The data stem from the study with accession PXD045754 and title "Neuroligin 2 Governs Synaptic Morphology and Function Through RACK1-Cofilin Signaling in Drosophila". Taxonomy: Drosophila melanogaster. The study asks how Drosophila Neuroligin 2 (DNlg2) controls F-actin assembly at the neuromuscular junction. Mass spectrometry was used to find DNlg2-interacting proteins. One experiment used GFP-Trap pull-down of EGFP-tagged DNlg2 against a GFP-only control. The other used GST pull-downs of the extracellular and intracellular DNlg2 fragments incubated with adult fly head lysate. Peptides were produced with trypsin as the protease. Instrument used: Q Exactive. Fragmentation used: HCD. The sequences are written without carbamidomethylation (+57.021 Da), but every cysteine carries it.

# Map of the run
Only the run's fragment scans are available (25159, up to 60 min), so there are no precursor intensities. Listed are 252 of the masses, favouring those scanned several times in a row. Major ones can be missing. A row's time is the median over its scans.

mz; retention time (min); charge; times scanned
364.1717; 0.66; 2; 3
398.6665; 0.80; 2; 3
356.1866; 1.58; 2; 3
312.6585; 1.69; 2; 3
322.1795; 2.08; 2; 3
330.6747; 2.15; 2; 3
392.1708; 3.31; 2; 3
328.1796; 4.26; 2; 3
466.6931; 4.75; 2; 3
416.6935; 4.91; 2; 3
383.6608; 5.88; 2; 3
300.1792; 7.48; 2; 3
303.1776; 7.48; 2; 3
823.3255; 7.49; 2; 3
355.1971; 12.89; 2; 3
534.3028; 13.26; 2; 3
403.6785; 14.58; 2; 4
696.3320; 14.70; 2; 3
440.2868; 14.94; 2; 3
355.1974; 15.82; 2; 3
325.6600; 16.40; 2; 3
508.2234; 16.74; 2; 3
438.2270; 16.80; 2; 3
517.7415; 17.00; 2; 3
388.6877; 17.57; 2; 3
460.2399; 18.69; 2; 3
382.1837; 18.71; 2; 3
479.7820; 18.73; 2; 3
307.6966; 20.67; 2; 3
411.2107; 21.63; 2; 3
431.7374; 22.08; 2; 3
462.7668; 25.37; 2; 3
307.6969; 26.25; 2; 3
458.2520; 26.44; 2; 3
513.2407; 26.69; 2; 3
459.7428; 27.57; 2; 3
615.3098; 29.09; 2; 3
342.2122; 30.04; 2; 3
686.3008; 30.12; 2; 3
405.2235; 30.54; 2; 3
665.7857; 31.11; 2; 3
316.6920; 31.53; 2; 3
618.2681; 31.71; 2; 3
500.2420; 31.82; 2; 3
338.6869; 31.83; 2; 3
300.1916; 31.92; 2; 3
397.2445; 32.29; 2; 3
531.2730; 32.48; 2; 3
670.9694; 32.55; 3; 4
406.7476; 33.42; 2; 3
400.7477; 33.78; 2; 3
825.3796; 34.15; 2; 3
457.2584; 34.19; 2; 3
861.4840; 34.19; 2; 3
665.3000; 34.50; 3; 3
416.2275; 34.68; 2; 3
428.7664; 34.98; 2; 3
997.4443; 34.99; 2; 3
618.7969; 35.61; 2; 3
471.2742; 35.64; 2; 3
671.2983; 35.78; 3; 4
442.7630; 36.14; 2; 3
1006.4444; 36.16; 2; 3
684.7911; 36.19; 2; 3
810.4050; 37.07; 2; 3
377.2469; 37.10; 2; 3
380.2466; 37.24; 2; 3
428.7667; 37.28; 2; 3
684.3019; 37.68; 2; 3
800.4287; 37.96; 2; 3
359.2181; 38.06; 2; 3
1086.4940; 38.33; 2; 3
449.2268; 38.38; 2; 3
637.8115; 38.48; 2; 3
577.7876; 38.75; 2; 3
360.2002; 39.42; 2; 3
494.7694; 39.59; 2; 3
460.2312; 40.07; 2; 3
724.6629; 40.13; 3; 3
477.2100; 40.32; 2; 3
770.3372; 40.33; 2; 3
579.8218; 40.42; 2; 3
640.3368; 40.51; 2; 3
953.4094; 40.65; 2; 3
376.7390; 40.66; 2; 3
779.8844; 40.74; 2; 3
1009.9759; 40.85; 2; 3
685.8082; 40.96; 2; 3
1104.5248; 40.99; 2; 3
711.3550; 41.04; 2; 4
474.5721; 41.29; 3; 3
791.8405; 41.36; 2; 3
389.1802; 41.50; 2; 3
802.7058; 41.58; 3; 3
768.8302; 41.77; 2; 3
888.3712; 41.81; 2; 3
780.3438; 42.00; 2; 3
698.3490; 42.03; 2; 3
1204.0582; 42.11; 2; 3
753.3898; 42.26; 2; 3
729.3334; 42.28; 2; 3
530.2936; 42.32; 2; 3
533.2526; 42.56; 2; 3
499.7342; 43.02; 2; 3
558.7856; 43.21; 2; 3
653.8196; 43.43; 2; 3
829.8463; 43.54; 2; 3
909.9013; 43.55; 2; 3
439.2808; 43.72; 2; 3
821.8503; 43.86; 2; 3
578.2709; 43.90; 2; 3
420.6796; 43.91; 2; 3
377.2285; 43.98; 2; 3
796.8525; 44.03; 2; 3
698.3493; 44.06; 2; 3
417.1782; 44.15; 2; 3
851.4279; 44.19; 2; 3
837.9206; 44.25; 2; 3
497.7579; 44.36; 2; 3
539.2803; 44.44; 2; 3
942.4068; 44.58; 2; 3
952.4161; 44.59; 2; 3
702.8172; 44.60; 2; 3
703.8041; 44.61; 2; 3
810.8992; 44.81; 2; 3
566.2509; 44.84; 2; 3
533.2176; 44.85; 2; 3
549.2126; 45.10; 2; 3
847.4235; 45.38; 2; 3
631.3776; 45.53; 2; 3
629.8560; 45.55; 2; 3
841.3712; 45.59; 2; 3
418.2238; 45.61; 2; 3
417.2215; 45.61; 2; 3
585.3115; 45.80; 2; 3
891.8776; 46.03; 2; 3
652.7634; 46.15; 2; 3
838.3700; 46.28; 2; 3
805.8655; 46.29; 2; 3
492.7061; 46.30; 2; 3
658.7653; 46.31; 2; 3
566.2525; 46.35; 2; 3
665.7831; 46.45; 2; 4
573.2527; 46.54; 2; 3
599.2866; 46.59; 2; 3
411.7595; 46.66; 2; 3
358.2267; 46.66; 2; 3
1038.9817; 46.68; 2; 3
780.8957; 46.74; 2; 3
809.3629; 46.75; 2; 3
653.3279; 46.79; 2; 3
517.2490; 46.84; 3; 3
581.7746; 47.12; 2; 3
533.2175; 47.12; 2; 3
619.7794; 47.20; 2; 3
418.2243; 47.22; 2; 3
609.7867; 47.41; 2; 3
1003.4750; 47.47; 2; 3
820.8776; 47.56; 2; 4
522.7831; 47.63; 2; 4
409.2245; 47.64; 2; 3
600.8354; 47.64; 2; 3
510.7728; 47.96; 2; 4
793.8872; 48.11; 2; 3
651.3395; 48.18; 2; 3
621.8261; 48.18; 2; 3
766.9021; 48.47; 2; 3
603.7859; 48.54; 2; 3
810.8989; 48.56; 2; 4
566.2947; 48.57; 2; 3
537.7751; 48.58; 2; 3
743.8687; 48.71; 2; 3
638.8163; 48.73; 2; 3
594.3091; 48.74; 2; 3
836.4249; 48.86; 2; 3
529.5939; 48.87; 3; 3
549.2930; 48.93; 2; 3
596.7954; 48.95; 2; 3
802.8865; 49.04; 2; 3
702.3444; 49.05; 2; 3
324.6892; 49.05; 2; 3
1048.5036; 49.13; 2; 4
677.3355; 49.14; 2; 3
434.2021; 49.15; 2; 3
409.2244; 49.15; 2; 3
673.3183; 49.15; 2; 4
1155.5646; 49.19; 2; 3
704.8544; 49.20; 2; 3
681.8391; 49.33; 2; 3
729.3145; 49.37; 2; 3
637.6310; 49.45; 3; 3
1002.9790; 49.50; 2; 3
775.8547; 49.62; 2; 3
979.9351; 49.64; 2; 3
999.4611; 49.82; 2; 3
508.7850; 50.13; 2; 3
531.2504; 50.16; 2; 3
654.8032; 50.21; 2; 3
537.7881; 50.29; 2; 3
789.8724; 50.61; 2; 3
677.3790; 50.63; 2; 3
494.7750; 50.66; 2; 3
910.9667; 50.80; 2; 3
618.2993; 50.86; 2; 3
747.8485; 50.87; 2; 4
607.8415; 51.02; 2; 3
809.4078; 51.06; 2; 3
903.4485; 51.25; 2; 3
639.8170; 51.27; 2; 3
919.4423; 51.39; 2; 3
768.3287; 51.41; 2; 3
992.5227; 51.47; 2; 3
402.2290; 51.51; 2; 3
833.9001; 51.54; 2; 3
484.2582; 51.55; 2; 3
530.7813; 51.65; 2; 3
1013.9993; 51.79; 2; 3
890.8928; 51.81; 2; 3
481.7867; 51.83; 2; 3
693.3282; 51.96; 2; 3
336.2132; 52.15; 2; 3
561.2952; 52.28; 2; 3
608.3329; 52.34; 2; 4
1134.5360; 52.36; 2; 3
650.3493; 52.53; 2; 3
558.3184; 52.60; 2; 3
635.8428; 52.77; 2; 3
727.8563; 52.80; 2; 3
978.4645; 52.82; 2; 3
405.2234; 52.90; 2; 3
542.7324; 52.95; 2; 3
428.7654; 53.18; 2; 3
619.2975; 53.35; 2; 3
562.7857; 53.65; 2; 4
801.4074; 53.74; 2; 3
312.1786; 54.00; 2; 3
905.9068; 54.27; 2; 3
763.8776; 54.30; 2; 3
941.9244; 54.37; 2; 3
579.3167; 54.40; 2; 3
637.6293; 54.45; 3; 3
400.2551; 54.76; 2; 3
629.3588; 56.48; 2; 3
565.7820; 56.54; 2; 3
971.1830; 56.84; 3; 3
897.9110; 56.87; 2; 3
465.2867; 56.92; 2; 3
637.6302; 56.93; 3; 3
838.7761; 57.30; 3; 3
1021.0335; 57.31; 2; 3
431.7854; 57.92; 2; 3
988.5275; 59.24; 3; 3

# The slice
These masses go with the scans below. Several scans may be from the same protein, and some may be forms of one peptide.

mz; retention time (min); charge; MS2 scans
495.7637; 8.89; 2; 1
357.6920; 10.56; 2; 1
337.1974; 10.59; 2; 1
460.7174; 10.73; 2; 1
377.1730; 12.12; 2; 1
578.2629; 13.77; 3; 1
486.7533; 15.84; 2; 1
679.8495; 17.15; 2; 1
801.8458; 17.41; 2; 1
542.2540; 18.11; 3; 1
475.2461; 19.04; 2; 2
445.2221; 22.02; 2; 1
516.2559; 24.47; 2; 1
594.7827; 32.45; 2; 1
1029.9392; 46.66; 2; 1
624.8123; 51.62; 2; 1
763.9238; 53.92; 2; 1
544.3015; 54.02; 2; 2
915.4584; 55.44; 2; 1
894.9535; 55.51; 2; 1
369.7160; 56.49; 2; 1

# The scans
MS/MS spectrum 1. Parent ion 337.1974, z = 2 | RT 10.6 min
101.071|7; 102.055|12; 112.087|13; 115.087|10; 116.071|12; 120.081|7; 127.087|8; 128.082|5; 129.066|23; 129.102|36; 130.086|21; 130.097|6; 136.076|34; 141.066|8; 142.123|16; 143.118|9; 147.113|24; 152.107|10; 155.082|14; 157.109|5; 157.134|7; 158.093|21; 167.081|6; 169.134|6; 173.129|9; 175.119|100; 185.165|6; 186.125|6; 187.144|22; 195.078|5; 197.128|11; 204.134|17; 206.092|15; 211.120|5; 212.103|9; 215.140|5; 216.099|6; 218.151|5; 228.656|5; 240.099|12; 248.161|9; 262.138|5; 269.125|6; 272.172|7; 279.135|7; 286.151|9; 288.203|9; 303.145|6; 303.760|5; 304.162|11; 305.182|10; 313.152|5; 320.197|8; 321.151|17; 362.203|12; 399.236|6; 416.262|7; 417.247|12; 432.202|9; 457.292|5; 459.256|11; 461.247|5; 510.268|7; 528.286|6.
First choice: LTPGTGK
Confidence: likely
Protein: Ribosome quality control complex subunit NEMF homolog (Clbn, Q9VBX1), if the peptide is right
Fragment annotation: 129.102 -> y1-H2O; 130.086 -> y1-NH3; 147.113 -> y1; 186.125 -> y2-H2O; 187.144 -> a2; 197.128 -> b2-H2O; 204.134 -> y2; 215.140 -> b2; 305.182 -> y3; 362.203 -> y4; 459.256 -> y5

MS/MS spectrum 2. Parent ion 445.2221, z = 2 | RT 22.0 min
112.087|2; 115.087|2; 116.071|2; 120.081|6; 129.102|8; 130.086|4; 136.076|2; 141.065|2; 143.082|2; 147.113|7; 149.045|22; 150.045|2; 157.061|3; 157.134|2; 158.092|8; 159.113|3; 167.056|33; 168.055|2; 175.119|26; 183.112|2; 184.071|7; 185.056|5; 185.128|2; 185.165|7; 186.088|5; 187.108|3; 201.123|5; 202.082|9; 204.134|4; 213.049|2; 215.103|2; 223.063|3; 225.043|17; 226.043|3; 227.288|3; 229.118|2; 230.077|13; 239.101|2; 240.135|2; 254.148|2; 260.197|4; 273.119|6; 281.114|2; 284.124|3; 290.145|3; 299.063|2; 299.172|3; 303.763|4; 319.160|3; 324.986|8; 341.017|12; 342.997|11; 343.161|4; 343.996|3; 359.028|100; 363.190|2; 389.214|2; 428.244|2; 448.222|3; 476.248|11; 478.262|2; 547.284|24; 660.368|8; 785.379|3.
First choice: NDLASVDR
Confidence: near certain
Protein: Amino acid transporter (Eaat1, A0A6H2EJK0)
Fragment annotation: 112.087 -> imm. R-NH3; 158.092 -> y1-NH3; 175.119 -> y1; 202.082 -> a2; 213.049 -> b2-NH3; 230.077 -> b2; 273.119 -> y2-NH3; 290.145 -> y2; 343.161 -> b3; 389.214 -> y3; 476.248 -> y4; 547.284 -> y5; 660.368 -> y6

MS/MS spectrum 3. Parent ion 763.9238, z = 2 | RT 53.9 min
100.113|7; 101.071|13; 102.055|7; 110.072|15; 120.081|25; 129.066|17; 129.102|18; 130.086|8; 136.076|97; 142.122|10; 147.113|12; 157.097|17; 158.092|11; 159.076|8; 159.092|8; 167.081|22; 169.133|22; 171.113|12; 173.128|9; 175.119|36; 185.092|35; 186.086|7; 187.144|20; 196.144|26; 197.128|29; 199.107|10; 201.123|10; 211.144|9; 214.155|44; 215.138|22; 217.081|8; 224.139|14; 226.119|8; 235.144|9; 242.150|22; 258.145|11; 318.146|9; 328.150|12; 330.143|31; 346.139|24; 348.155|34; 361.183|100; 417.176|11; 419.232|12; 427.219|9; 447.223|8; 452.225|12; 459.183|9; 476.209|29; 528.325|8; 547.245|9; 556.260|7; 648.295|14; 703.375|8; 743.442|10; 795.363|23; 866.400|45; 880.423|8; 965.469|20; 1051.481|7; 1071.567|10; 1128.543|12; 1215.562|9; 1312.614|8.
First choice: QILTPTEVEQLQK
Confidence: very likely
Protein: L-lactate dehydrogenase (Ldh, Q95028)
Fragment annotation: 101.071 -> a1; 102.055 -> imm. E; 129.102 -> y1-H2O; 130.086 -> y1-NH3; 147.113 -> y1; 214.155 -> a2; 224.139 -> b2-H2O; 242.150 -> b2; 258.145 -> y2-NH3; 1071.567 -> y9
Probable second peptide in the scan: ITPSYVAFTADGER, 2+, precursor 763.88. Ions: 175.119 -> y1; 215.138 -> b2; 361.183 -> y3; 476.209 -> y4; 547.245 -> y5; 648.295 -> y6; 795.363 -> y7; 866.400 -> y8; 965.469 -> y9; 1215.562 -> y11; 1312.614 -> y12

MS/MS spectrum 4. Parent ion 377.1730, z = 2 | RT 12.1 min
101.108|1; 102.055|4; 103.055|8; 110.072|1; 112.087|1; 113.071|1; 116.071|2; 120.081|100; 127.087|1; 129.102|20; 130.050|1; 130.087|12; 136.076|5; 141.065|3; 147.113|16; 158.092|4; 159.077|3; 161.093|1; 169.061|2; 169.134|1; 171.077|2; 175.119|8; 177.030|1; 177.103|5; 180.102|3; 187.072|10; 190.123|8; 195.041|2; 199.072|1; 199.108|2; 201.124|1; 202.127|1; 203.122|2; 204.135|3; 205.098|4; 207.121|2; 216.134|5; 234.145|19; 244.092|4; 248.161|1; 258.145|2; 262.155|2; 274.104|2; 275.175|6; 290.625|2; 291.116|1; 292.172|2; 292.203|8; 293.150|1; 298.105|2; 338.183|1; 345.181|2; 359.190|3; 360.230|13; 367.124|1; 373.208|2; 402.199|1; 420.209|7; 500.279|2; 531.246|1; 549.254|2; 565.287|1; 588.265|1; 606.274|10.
First choice: FGEGESK
Confidence: near certain
Protein: Dodeca-satellite-binding protein 1, isoform A (Dp1, Q7KN75)
Fragment annotation: 101.108 -> imm. K; 102.055 -> imm. E; 120.081 -> imm. F; 129.102 -> y1-H2O; 130.087 -> y1-NH3; 147.113 -> y1; 159.077 -> GE-CO internal; 169.061 -> GE-H2O internal; 177.103 -> a2; 187.072 -> GE internal; 205.098 -> b2; 216.134 -> y2-H2O; 234.145 -> y2; 244.092 -> GEG internal; 274.104 -> GES internal; 345.181 -> y3-H2O; 402.199 -> y4-H2O; 420.209 -> y4; 531.246 -> y5-H2O; 549.254 -> y5; 588.265 -> y6-H2O; 606.274 -> y6

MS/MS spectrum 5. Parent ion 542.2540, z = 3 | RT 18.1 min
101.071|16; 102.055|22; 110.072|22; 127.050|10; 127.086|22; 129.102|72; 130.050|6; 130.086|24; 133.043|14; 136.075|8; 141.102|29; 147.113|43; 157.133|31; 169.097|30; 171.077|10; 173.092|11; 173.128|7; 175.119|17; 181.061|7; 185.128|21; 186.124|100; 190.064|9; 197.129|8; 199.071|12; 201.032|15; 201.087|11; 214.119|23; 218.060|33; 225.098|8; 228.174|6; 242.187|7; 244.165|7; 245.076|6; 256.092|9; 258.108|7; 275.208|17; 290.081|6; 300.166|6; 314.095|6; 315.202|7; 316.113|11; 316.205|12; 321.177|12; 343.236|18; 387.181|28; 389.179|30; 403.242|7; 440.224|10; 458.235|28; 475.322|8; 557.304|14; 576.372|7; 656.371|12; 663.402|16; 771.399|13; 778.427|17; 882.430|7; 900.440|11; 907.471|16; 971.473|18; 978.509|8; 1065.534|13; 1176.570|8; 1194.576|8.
First choice: NVGCESAEDSTSLKK
Confidence: near certain
Protein: Esterase-6 (Est-6, P08171)
Fragment annotation: 102.055 -> imm. E; 129.102 -> y1-H2O; 130.086 -> y1-NH3; 133.043 -> imm. C(cam); 147.113 -> y1; 186.124 -> a2; 214.119 -> b2; 275.208 -> y2; 316.113 -> AED internal; 475.322 -> y4; 576.372 -> y5; 663.402 -> y6; 778.427 -> y7; 907.471 -> y8; 978.509 -> y9; 1065.534 -> y10; 1176.570 -> y11-H2O; 1194.576 -> y11

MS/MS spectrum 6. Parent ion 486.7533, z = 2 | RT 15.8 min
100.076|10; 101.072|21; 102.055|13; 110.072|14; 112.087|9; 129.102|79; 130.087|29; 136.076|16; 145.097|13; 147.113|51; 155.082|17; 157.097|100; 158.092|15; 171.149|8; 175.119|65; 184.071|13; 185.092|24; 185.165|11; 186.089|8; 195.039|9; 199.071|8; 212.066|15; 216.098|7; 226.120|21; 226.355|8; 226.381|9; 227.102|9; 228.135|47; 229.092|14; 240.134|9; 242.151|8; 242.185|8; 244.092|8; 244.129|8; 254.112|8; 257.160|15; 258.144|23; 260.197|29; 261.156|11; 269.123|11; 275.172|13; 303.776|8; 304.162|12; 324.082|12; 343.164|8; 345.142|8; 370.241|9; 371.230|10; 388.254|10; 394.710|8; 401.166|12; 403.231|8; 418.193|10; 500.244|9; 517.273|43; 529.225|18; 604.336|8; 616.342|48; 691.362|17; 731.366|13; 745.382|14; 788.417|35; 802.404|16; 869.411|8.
First choice: SPPSSEQLK
Confidence: near certain
Protein: Large ribosomal subunit protein uL1m (mRpL1, Q9VHT5)
Fragment annotation: 101.072 -> imm. Q; 102.055 -> imm. E; 129.102 -> y1-H2O; 130.087 -> y1-NH3; 147.113 -> y1; 157.097 -> a2; 185.092 -> b2; 242.185 -> y2-H2O; 260.197 -> y2; 345.142 -> SEQ internal; 371.230 -> y3-NH3; 388.254 -> y3; 394.710 -> y7 2+; 401.166 -> PSSE internal; 529.225 -> PSSEQ internal; 604.336 -> y5; 691.362 -> y6; 788.417 -> y7

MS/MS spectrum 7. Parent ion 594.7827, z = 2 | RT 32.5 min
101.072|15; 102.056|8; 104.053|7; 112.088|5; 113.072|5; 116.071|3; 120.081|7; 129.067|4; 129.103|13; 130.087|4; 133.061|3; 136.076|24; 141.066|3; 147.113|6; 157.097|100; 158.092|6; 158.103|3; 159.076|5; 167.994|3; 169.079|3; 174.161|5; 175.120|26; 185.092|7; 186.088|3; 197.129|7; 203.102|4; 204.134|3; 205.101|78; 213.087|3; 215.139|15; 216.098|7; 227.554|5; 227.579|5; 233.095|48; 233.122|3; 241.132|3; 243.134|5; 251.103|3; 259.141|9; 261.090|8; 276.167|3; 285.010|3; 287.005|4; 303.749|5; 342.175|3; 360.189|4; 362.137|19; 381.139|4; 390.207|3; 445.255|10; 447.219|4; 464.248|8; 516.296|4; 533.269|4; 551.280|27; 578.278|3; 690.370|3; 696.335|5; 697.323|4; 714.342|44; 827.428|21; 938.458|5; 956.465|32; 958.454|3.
First choice: TMEIYSSTTR
Confidence: near certain
Protein: Replication factor C subunit 2 (RfC4, P53034)
Fragment annotation: 102.056 -> imm. E; 104.053 -> imm. M; 112.088 -> imm. R-NH3; 136.076 -> imm. Y; 158.092 -> y1-NH3; 175.120 -> y1; 185.092 -> TT-H2O internal; 203.102 -> TT internal; 205.101 -> a2; 215.139 -> EI-CO internal; 233.095 -> b2; 243.134 -> EI internal; 251.103 -> YS internal; 259.141 -> y2-NH3; 261.090 -> ME internal; 276.167 -> y2; 360.189 -> y3-NH3; 362.137 -> b3; 447.219 -> y4-NH3; 464.248 -> y4; 533.269 -> y5-H2O; 551.280 -> y5; 696.335 -> y6-H2O; 697.323 -> y6-NH3; 714.342 -> y6; 827.428 -> y7; 938.458 -> y8-H2O; 956.465 -> y8

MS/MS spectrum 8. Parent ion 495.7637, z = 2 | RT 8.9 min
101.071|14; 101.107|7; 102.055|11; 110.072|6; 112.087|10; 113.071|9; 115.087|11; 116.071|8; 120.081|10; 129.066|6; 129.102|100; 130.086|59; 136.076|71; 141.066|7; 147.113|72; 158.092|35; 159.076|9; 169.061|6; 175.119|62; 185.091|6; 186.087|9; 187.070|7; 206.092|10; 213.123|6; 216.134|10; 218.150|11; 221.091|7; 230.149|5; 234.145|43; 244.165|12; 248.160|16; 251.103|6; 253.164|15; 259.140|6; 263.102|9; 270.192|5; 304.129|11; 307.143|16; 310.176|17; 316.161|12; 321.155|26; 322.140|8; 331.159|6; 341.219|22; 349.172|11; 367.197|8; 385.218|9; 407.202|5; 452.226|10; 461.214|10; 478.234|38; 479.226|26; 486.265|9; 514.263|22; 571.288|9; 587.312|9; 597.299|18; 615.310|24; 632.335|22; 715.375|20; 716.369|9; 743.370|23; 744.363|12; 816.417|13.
First choice: IRDETQTK
Confidence: near certain
Protein: Dodeca-satellite-binding protein 1, isoform A (Dp1, Q7KN75)
Fragment annotation: 101.071 -> imm. Q; 101.107 -> imm. K; 102.055 -> imm. E; 112.087 -> imm. R-NH3; 129.102 -> y1-H2O; 130.086 -> y1-NH3; 147.113 -> y1; 230.149 -> y2-H2O; 248.160 -> y2; 253.164 -> b2-NH3; 270.192 -> b2; 331.159 -> TQT internal; 385.218 -> b3; 486.265 -> a4; 514.263 -> b4; 587.312 -> a5; 597.299 -> b5-H2O; 615.310 -> b5; 715.375 -> a6; 743.370 -> b6

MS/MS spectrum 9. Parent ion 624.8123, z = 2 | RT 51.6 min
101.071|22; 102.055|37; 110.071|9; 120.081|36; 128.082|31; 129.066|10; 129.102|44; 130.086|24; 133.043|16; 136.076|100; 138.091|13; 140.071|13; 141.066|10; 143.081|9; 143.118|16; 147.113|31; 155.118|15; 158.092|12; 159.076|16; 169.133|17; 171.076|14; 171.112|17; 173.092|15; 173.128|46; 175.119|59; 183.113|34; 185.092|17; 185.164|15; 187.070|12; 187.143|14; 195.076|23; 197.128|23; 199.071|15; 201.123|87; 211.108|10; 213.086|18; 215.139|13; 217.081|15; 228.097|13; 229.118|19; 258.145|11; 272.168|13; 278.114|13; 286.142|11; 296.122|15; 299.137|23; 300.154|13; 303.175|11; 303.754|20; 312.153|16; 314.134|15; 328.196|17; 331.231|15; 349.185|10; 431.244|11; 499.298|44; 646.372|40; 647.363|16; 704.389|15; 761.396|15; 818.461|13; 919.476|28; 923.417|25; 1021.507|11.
First choice: EVTGTDFPVAGR
Confidence: near certain
Protein: Bifunctional glutamate/proline--tRNA ligase (GluProRS, P28668)
Fragment annotation: 102.055 -> a1; 120.081 -> imm. F; 158.092 -> y1-NH3; 175.119 -> y1; 201.123 -> a2; 211.108 -> b2-H2O; 229.118 -> b2; 258.145 -> VTG internal; 303.175 -> y3; 312.153 -> b3-H2O; 499.298 -> y5; 646.372 -> y6; 761.396 -> y7

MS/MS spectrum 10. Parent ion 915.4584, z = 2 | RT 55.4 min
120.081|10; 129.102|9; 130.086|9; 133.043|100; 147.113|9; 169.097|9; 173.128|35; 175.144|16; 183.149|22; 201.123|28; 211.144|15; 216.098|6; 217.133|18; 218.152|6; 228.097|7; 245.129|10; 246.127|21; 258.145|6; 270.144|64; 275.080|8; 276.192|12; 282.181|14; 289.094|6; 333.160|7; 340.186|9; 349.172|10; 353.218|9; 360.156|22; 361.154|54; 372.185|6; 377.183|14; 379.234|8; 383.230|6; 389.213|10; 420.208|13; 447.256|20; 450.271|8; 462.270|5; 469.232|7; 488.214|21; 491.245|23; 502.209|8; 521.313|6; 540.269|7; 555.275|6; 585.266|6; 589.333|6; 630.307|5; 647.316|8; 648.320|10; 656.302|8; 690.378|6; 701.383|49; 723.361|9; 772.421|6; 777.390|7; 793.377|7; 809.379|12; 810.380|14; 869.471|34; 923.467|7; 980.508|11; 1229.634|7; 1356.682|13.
First choice: SLCIPFDQPAPIAASDK
Confidence: near certain
Protein: Bifunctional glutamate/proline--tRNA ligase (GluProRS, P28668)
Fragment annotation: 120.081 -> imm. F; 129.102 -> y1-H2O; 130.086 -> y1-NH3; 133.043 -> imm. C(cam); 147.113 -> y1; 173.128 -> a2; 201.123 -> b2; 282.181 -> API internal; 333.160 -> a3; 349.172 -> y3; 353.218 -> APIA internal; 360.156 -> PFD internal; 361.154 -> b3; 379.234 -> PAPI internal; 420.208 -> y4; 450.271 -> PAPIA internal; 488.214 -> PFDQ internal; 491.245 -> y5; 555.275 -> PIAASD internal; 585.266 -> PFDQP internal; 656.302 -> PFDQPA internal; 701.383 -> y7; 772.421 -> y8; 869.471 -> y9; 980.508 -> y10-NH3; 1356.682 -> y13

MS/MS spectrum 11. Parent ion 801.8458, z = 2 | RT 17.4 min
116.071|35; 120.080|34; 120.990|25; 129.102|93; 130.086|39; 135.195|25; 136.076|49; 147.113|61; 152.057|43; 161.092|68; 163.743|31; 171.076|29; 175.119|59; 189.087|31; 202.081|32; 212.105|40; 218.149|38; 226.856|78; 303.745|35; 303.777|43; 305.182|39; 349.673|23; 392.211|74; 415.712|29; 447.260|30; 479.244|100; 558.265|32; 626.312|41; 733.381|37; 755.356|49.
First choice: TSDNSNTQEFSSSAK
Confidence: near certain
Protein: Brahma associated protein 155 kDa (mor, Q9VF03)
Fragment annotation: 120.080 -> imm. F; 129.102 -> y1-H2O; 130.086 -> y1-NH3; 147.113 -> y1; 161.092 -> a2; 171.076 -> b2-H2O; 189.087 -> b2; 202.081 -> NS internal; 218.149 -> y2; 305.182 -> y3; 392.211 -> y4; 479.244 -> y5; 626.312 -> y6; 755.356 -> y7

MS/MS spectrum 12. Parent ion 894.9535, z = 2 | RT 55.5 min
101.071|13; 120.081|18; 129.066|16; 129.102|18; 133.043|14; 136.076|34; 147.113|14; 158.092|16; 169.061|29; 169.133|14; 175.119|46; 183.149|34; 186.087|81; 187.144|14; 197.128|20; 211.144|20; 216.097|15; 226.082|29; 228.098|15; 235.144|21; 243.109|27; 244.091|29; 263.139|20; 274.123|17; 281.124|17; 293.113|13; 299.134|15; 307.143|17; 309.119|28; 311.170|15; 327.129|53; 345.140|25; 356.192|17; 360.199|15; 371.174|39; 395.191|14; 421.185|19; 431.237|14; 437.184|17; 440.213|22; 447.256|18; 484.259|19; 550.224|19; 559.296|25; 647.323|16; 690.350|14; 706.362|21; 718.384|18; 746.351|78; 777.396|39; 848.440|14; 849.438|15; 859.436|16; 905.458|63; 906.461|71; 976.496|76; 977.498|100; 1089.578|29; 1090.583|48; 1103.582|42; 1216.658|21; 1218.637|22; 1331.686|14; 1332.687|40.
First choice: ENTLNQLAGAAFGAAGQR
Confidence: near certain
Protein: Probable methylmalonate-semialdehyde/malonate-semialdehyde dehydrogenase [acylating], mitochondrial (CG17896, Q7KW39)
Fragment annotation: 101.071 -> imm. Q; 120.081 -> imm. F; 158.092 -> y1-NH3; 175.119 -> y1; 216.097 -> a2; 226.082 -> b2-H2O; 244.091 -> b2; 327.129 -> b3-H2O; 345.140 -> b3; 356.192 -> LNQ internal; 360.199 -> y3; 431.237 -> y4; 440.213 -> b4-H2O; 559.296 -> y6; 706.362 -> y7; 777.396 -> y8; 848.440 -> y9; 905.458 -> y10; 906.461 -> y10 13C; 976.496 -> y11; 1089.578 -> y12; 1331.686 -> y14

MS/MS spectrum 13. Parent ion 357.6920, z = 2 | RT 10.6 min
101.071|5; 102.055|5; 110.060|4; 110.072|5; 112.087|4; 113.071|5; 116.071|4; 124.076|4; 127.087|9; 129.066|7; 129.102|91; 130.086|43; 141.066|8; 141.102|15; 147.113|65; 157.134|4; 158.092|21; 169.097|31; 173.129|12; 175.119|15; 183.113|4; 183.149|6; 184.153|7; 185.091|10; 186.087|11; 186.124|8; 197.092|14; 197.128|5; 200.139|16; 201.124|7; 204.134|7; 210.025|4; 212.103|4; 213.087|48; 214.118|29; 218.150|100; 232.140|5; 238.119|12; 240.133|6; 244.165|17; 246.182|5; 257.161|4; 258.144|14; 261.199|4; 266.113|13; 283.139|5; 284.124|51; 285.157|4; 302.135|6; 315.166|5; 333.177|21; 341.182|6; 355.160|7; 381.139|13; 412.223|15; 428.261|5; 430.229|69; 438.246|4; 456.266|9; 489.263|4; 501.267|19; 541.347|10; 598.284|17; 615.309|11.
First choice: VNAPDAK
Confidence: near certain
Protein: Bifunctional glutamate/proline--tRNA ligase (GluProRS, P28668)
Fragment annotation: 129.102 -> y1-H2O; 130.086 -> y1-NH3; 141.102 -> AP-CO internal; 147.113 -> y1; 158.092 -> NA-CO internal; 169.097 -> AP internal; 185.091 -> PD-CO internal; 186.087 -> NA internal; 186.124 -> a2; 197.092 -> b2-NH3; 200.139 -> y2-H2O; 201.124 -> y2-NH3; 213.087 -> PD internal; 214.118 -> b2; 218.150 -> y2; 257.161 -> a3; 283.139 -> NAP internal; 284.124 -> APD internal; 285.157 -> b3; 315.166 -> y3-H2O; 333.177 -> y3; 355.160 -> APDA internal; 412.223 -> y4-H2O; 430.229 -> y4; 501.267 -> y5; 598.284 -> y6-NH3; 615.309 -> y6

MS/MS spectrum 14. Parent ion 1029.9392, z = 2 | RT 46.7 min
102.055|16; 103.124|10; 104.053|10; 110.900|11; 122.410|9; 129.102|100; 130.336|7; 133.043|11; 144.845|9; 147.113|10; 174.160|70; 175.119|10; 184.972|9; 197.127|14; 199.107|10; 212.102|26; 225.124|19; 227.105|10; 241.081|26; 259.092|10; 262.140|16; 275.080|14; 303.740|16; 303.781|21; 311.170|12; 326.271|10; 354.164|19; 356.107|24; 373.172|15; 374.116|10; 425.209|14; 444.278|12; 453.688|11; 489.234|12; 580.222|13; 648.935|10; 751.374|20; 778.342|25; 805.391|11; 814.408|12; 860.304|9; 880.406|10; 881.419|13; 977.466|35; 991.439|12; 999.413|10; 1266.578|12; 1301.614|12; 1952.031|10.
First choice: [-17.0265]-QLEEDCPNVNVNCLEDK
Confidence: very likely
Protein: Dodeca-satellite-binding protein 1, isoform A (Dp1, Q7KN75)
Fragment annotation: 102.055 -> imm. E; 129.102 -> y1-H2O; 133.043 -> imm. C(cam); 147.113 -> y1; 197.127 -> a2; 225.124 -> b2; 262.140 -> y2; 354.164 -> b3; 373.172 -> y3-H2O; 580.222 -> b5-H2O; 778.342 -> y6; 991.439 -> y8; 1301.614 -> y11

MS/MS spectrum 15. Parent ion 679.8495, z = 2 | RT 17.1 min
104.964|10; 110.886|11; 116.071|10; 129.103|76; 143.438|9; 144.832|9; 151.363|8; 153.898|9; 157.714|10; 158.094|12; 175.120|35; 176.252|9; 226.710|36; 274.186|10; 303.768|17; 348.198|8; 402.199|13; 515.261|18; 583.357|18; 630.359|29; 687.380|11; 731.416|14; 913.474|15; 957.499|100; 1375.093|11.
First choice: KASDPETPTSVAR
Confidence: very likely
Protein: Proteasomal ubiquitin receptor ADRM1 homolog (Rpn13, Q7K2G1)
Fragment annotation: 158.094 -> y1-NH3; 175.120 -> y1; 402.199 -> b4; 630.359 -> y6; 731.416 -> y7; 957.499 -> y9

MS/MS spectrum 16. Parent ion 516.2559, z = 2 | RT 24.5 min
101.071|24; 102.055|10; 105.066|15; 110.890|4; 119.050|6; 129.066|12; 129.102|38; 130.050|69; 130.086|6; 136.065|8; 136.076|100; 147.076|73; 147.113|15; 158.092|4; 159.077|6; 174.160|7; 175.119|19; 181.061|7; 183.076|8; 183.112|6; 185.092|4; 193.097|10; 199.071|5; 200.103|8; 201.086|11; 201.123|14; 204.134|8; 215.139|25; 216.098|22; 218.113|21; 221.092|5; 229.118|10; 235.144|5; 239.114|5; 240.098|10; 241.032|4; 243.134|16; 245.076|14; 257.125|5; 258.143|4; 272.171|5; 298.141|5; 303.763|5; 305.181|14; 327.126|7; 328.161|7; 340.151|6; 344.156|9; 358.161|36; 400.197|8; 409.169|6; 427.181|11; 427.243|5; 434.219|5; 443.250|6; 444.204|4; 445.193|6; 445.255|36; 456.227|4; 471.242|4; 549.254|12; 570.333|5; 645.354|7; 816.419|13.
First choice: unassigned

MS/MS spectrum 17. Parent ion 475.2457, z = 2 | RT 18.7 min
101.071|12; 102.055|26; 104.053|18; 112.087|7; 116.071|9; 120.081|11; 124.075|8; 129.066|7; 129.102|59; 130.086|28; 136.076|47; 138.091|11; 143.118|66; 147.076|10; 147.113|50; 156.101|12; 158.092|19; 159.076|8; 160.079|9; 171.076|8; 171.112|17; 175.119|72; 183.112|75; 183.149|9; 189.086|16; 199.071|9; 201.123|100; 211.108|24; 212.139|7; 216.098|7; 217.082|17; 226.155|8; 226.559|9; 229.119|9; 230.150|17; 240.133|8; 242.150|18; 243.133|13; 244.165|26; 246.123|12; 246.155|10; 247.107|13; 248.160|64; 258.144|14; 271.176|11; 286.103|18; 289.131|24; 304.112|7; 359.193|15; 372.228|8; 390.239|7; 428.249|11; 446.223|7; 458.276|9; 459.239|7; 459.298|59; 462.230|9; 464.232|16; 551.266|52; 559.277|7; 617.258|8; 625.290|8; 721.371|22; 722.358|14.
First choice: EVGISSETK
Confidence: near certain
Protein: Bifunctional methylenetetrahydrofolate dehydrogenase/cyclohydrolase, mitochondrial (Nmdmc, Q04448)
Fragment annotation: 102.055 -> a1; 129.102 -> y1-H2O; 130.086 -> y1-NH3; 147.113 -> y1; 201.123 -> a2; 211.108 -> b2-H2O; 229.119 -> b2; 230.150 -> y2-H2O; 248.160 -> y2; 258.144 -> a3; 286.103 -> SSE-H2O internal; 304.112 -> SSE internal; 359.193 -> y3-H2O; 446.223 -> y4-H2O; 464.232 -> y4; 551.266 -> y5; 721.371 -> y7

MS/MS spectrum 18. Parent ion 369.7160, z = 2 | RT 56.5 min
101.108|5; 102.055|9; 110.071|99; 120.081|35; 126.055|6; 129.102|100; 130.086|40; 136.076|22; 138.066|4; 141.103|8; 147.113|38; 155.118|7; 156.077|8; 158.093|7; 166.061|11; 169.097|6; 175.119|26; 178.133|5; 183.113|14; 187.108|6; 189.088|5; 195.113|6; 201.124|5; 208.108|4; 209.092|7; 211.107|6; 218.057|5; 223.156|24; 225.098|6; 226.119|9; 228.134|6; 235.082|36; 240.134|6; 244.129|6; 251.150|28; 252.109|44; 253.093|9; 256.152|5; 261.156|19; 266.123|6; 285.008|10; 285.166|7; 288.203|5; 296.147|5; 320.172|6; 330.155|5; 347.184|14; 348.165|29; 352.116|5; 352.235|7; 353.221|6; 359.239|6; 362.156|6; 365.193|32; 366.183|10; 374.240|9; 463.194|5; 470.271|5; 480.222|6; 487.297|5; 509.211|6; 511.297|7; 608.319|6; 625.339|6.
First choice: HGAVINK
Confidence: very likely
Protein: Dodeca-satellite-binding protein 1, isoform A (Dp1, Q7KN75)
Fragment annotation: 101.108 -> imm. K; 110.071 -> imm. H; 129.102 -> y1-H2O; 130.086 -> y1-NH3; 147.113 -> y1; 228.134 -> GAV internal; 244.129 -> y2-NH3; 261.156 -> y2; 266.123 -> b3; 347.184 -> b4-H2O; 365.193 -> b4; 374.240 -> y3

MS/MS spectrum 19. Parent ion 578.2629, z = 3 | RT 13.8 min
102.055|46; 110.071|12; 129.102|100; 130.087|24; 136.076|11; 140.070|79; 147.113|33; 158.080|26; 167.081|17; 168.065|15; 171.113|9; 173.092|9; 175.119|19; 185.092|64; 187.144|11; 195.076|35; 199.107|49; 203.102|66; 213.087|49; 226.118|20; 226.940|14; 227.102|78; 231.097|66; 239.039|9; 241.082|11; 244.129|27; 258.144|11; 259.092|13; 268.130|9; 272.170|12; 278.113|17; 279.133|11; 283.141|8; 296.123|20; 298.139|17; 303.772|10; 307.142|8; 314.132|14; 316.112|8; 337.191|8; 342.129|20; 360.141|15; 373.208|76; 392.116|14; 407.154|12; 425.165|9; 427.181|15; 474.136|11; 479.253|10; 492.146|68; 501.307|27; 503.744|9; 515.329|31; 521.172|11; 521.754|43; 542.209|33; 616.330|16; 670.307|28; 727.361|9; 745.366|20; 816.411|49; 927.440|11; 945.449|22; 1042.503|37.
First choice: ETTEETPEAEDKPEK
Confidence: near certain
Protein: Ribosome quality control complex subunit NEMF homolog (Clbn, Q9VBX1)
Fragment annotation: 102.055 -> a1; 129.102 -> y1-H2O; 130.087 -> y1-NH3; 147.113 -> y1; 203.102 -> a2; 213.087 -> b2-H2O; 231.097 -> b2; 258.144 -> y2-H2O; 298.139 -> PEA internal; 314.132 -> b3-H2O; 316.112 -> AED internal; 342.129 -> TEE-H2O internal; 360.141 -> TEE internal; 373.208 -> y3; 427.181 -> PEAE internal; 501.307 -> y4; 521.754 -> y9 2+; 542.209 -> PEAED internal; 616.330 -> y5; 670.307 -> PEAEDK internal; 727.361 -> y6-H2O; 745.366 -> y6; 816.411 -> y7; 927.440 -> y8-H2O; 945.449 -> y8; 1042.503 -> y9

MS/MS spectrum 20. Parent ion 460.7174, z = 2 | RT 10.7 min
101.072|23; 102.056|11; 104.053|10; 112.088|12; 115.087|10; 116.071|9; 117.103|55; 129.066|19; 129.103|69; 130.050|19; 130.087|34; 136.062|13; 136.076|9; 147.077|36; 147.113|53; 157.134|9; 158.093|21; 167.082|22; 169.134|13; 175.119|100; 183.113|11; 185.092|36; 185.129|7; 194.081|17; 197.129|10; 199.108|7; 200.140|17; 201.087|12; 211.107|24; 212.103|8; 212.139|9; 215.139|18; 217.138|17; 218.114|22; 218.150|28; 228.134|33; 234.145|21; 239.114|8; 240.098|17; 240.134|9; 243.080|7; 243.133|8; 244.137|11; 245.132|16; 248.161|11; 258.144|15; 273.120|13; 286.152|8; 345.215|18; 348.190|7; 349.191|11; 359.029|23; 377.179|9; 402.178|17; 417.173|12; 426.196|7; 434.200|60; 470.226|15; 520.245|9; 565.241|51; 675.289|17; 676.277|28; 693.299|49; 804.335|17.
First choice: VQQMGSDR
Confidence: near certain
Protein: Ribosome quality control complex subunit NEMF homolog (Clbn, Q9VBX1)
Fragment annotation: 101.072 -> imm. Q; 104.053 -> imm. M; 112.088 -> imm. R-NH3; 158.093 -> y1-NH3; 175.119 -> y1; 200.140 -> a2; 211.107 -> b2-NH3; 228.134 -> b2; 273.120 -> y2-NH3; 377.179 -> y3; 402.178 -> y7-H2O 2+; 417.173 -> y4-NH3; 434.200 -> y4; 565.241 -> y5; 675.289 -> y6-H2O; 676.277 -> y6-NH3; 693.299 -> y6; 804.335 -> y7-NH3

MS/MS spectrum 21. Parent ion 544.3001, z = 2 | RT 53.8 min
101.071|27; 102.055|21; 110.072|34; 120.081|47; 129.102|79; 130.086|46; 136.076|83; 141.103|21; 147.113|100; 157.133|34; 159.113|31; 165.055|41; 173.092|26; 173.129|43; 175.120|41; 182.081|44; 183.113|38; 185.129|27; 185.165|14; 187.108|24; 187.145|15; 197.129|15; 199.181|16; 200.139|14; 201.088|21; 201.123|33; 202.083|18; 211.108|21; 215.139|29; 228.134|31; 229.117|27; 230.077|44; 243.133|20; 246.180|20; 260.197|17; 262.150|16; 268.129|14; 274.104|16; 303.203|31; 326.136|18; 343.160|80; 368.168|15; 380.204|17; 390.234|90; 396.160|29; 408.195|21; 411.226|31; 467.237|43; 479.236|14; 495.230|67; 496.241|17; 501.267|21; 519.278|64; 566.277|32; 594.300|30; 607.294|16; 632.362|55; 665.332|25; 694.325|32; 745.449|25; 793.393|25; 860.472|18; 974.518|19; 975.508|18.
First choice: INDLIESGVK
Confidence: very likely
Protein: Probable methylmalonate-semialdehyde/malonate-semialdehyde dehydrogenase [acylating], mitochondrial (CG17896, Q7KW39)
Fragment annotation: 102.055 -> imm. E; 129.102 -> y1-H2O; 130.086 -> y1-NH3; 147.113 -> y1; 200.139 -> a2; 211.108 -> b2-NH3; 228.134 -> b2; 246.180 -> y2; 274.104 -> ESG internal; 303.203 -> y3; 326.136 -> b3-NH3; 343.160 -> b3; 390.234 -> y4; 501.267 -> y5-H2O; 519.278 -> y5; 632.362 -> y6; 745.449 -> y7; 860.472 -> y8; 974.518 -> y9

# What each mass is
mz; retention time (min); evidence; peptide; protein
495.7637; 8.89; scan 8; IRDETQTK; Dp1
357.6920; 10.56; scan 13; VNAPDAK; GluProRS
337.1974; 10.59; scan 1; LTPGTGK (uncertain); Clbn, if the peptide is right
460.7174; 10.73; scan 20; VQQMGSDR; Clbn
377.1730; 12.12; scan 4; FGEGESK; Dp1
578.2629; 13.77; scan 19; ETTEETPEAEDKPEK; Clbn
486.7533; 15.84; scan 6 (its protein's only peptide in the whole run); SPPSSEQLK; mRpL1 (rests on one peptide)
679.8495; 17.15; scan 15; KASDPETPTSVAR; Rpn13
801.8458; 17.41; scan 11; TSDNSNTQEFSSSAK; mor
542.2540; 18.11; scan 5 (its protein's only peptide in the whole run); NVGCESAEDSTSLKK; Est-6 (rests on one peptide)
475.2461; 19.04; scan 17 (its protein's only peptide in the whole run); EVGISSETK; Nmdmc (rests on one peptide)
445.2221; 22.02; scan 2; NDLASVDR; Eaat1
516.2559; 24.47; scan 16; unknown; -
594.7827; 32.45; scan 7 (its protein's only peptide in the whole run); TMEIYSSTTR; RfC4 (rests on one peptide)
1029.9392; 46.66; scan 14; [-17.0265]-QLEEDCPNVNVNCLEDK; Dp1
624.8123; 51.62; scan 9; EVTGTDFPVAGR; GluProRS
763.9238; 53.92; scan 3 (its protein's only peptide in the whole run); QILTPTEVEQLQK; Ldh (rests on one peptide)
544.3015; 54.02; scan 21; INDLIESGVK; CG17896
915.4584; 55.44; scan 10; SLCIPFDQPAPIAASDK; GluProRS
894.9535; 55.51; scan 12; ENTLNQLAGAAFGAAGQR; CG17896
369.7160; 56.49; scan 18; HGAVINK; Dp1

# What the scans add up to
- Scans 4, 8, 14 and 18: 4 peptides of Dodeca-satellite-binding protein 1, isoform A (Dp1, Q7KN75). These scans cover residues 113-119, 407-423, 622-629 and 1092-1098 of its 1301 residues.
- Scans 9, 10 and 13: 3 peptides of Bifunctional glutamate/proline--tRNA ligase (GluProRS, P28668). These scans cover residues 724-730, 1162-1173 and 1678-1694 of its 1714 residues.
- Scans 12 and 21: 2 peptides of Probable methylmalonate-semialdehyde/malonate-semialdehyde dehydrogenase [acylating], mitochondrial (CG17896, Q7KW39). These scans cover residues 285-302 and 353-362 of its 520 residues.
- Scans 19 and 20: 2 peptides of Ribosome quality control complex subunit NEMF homolog (Clbn, Q9VBX1). These scans cover residues 91-98 and 215-229 of its 992 residues. Scan 1 may belong here too.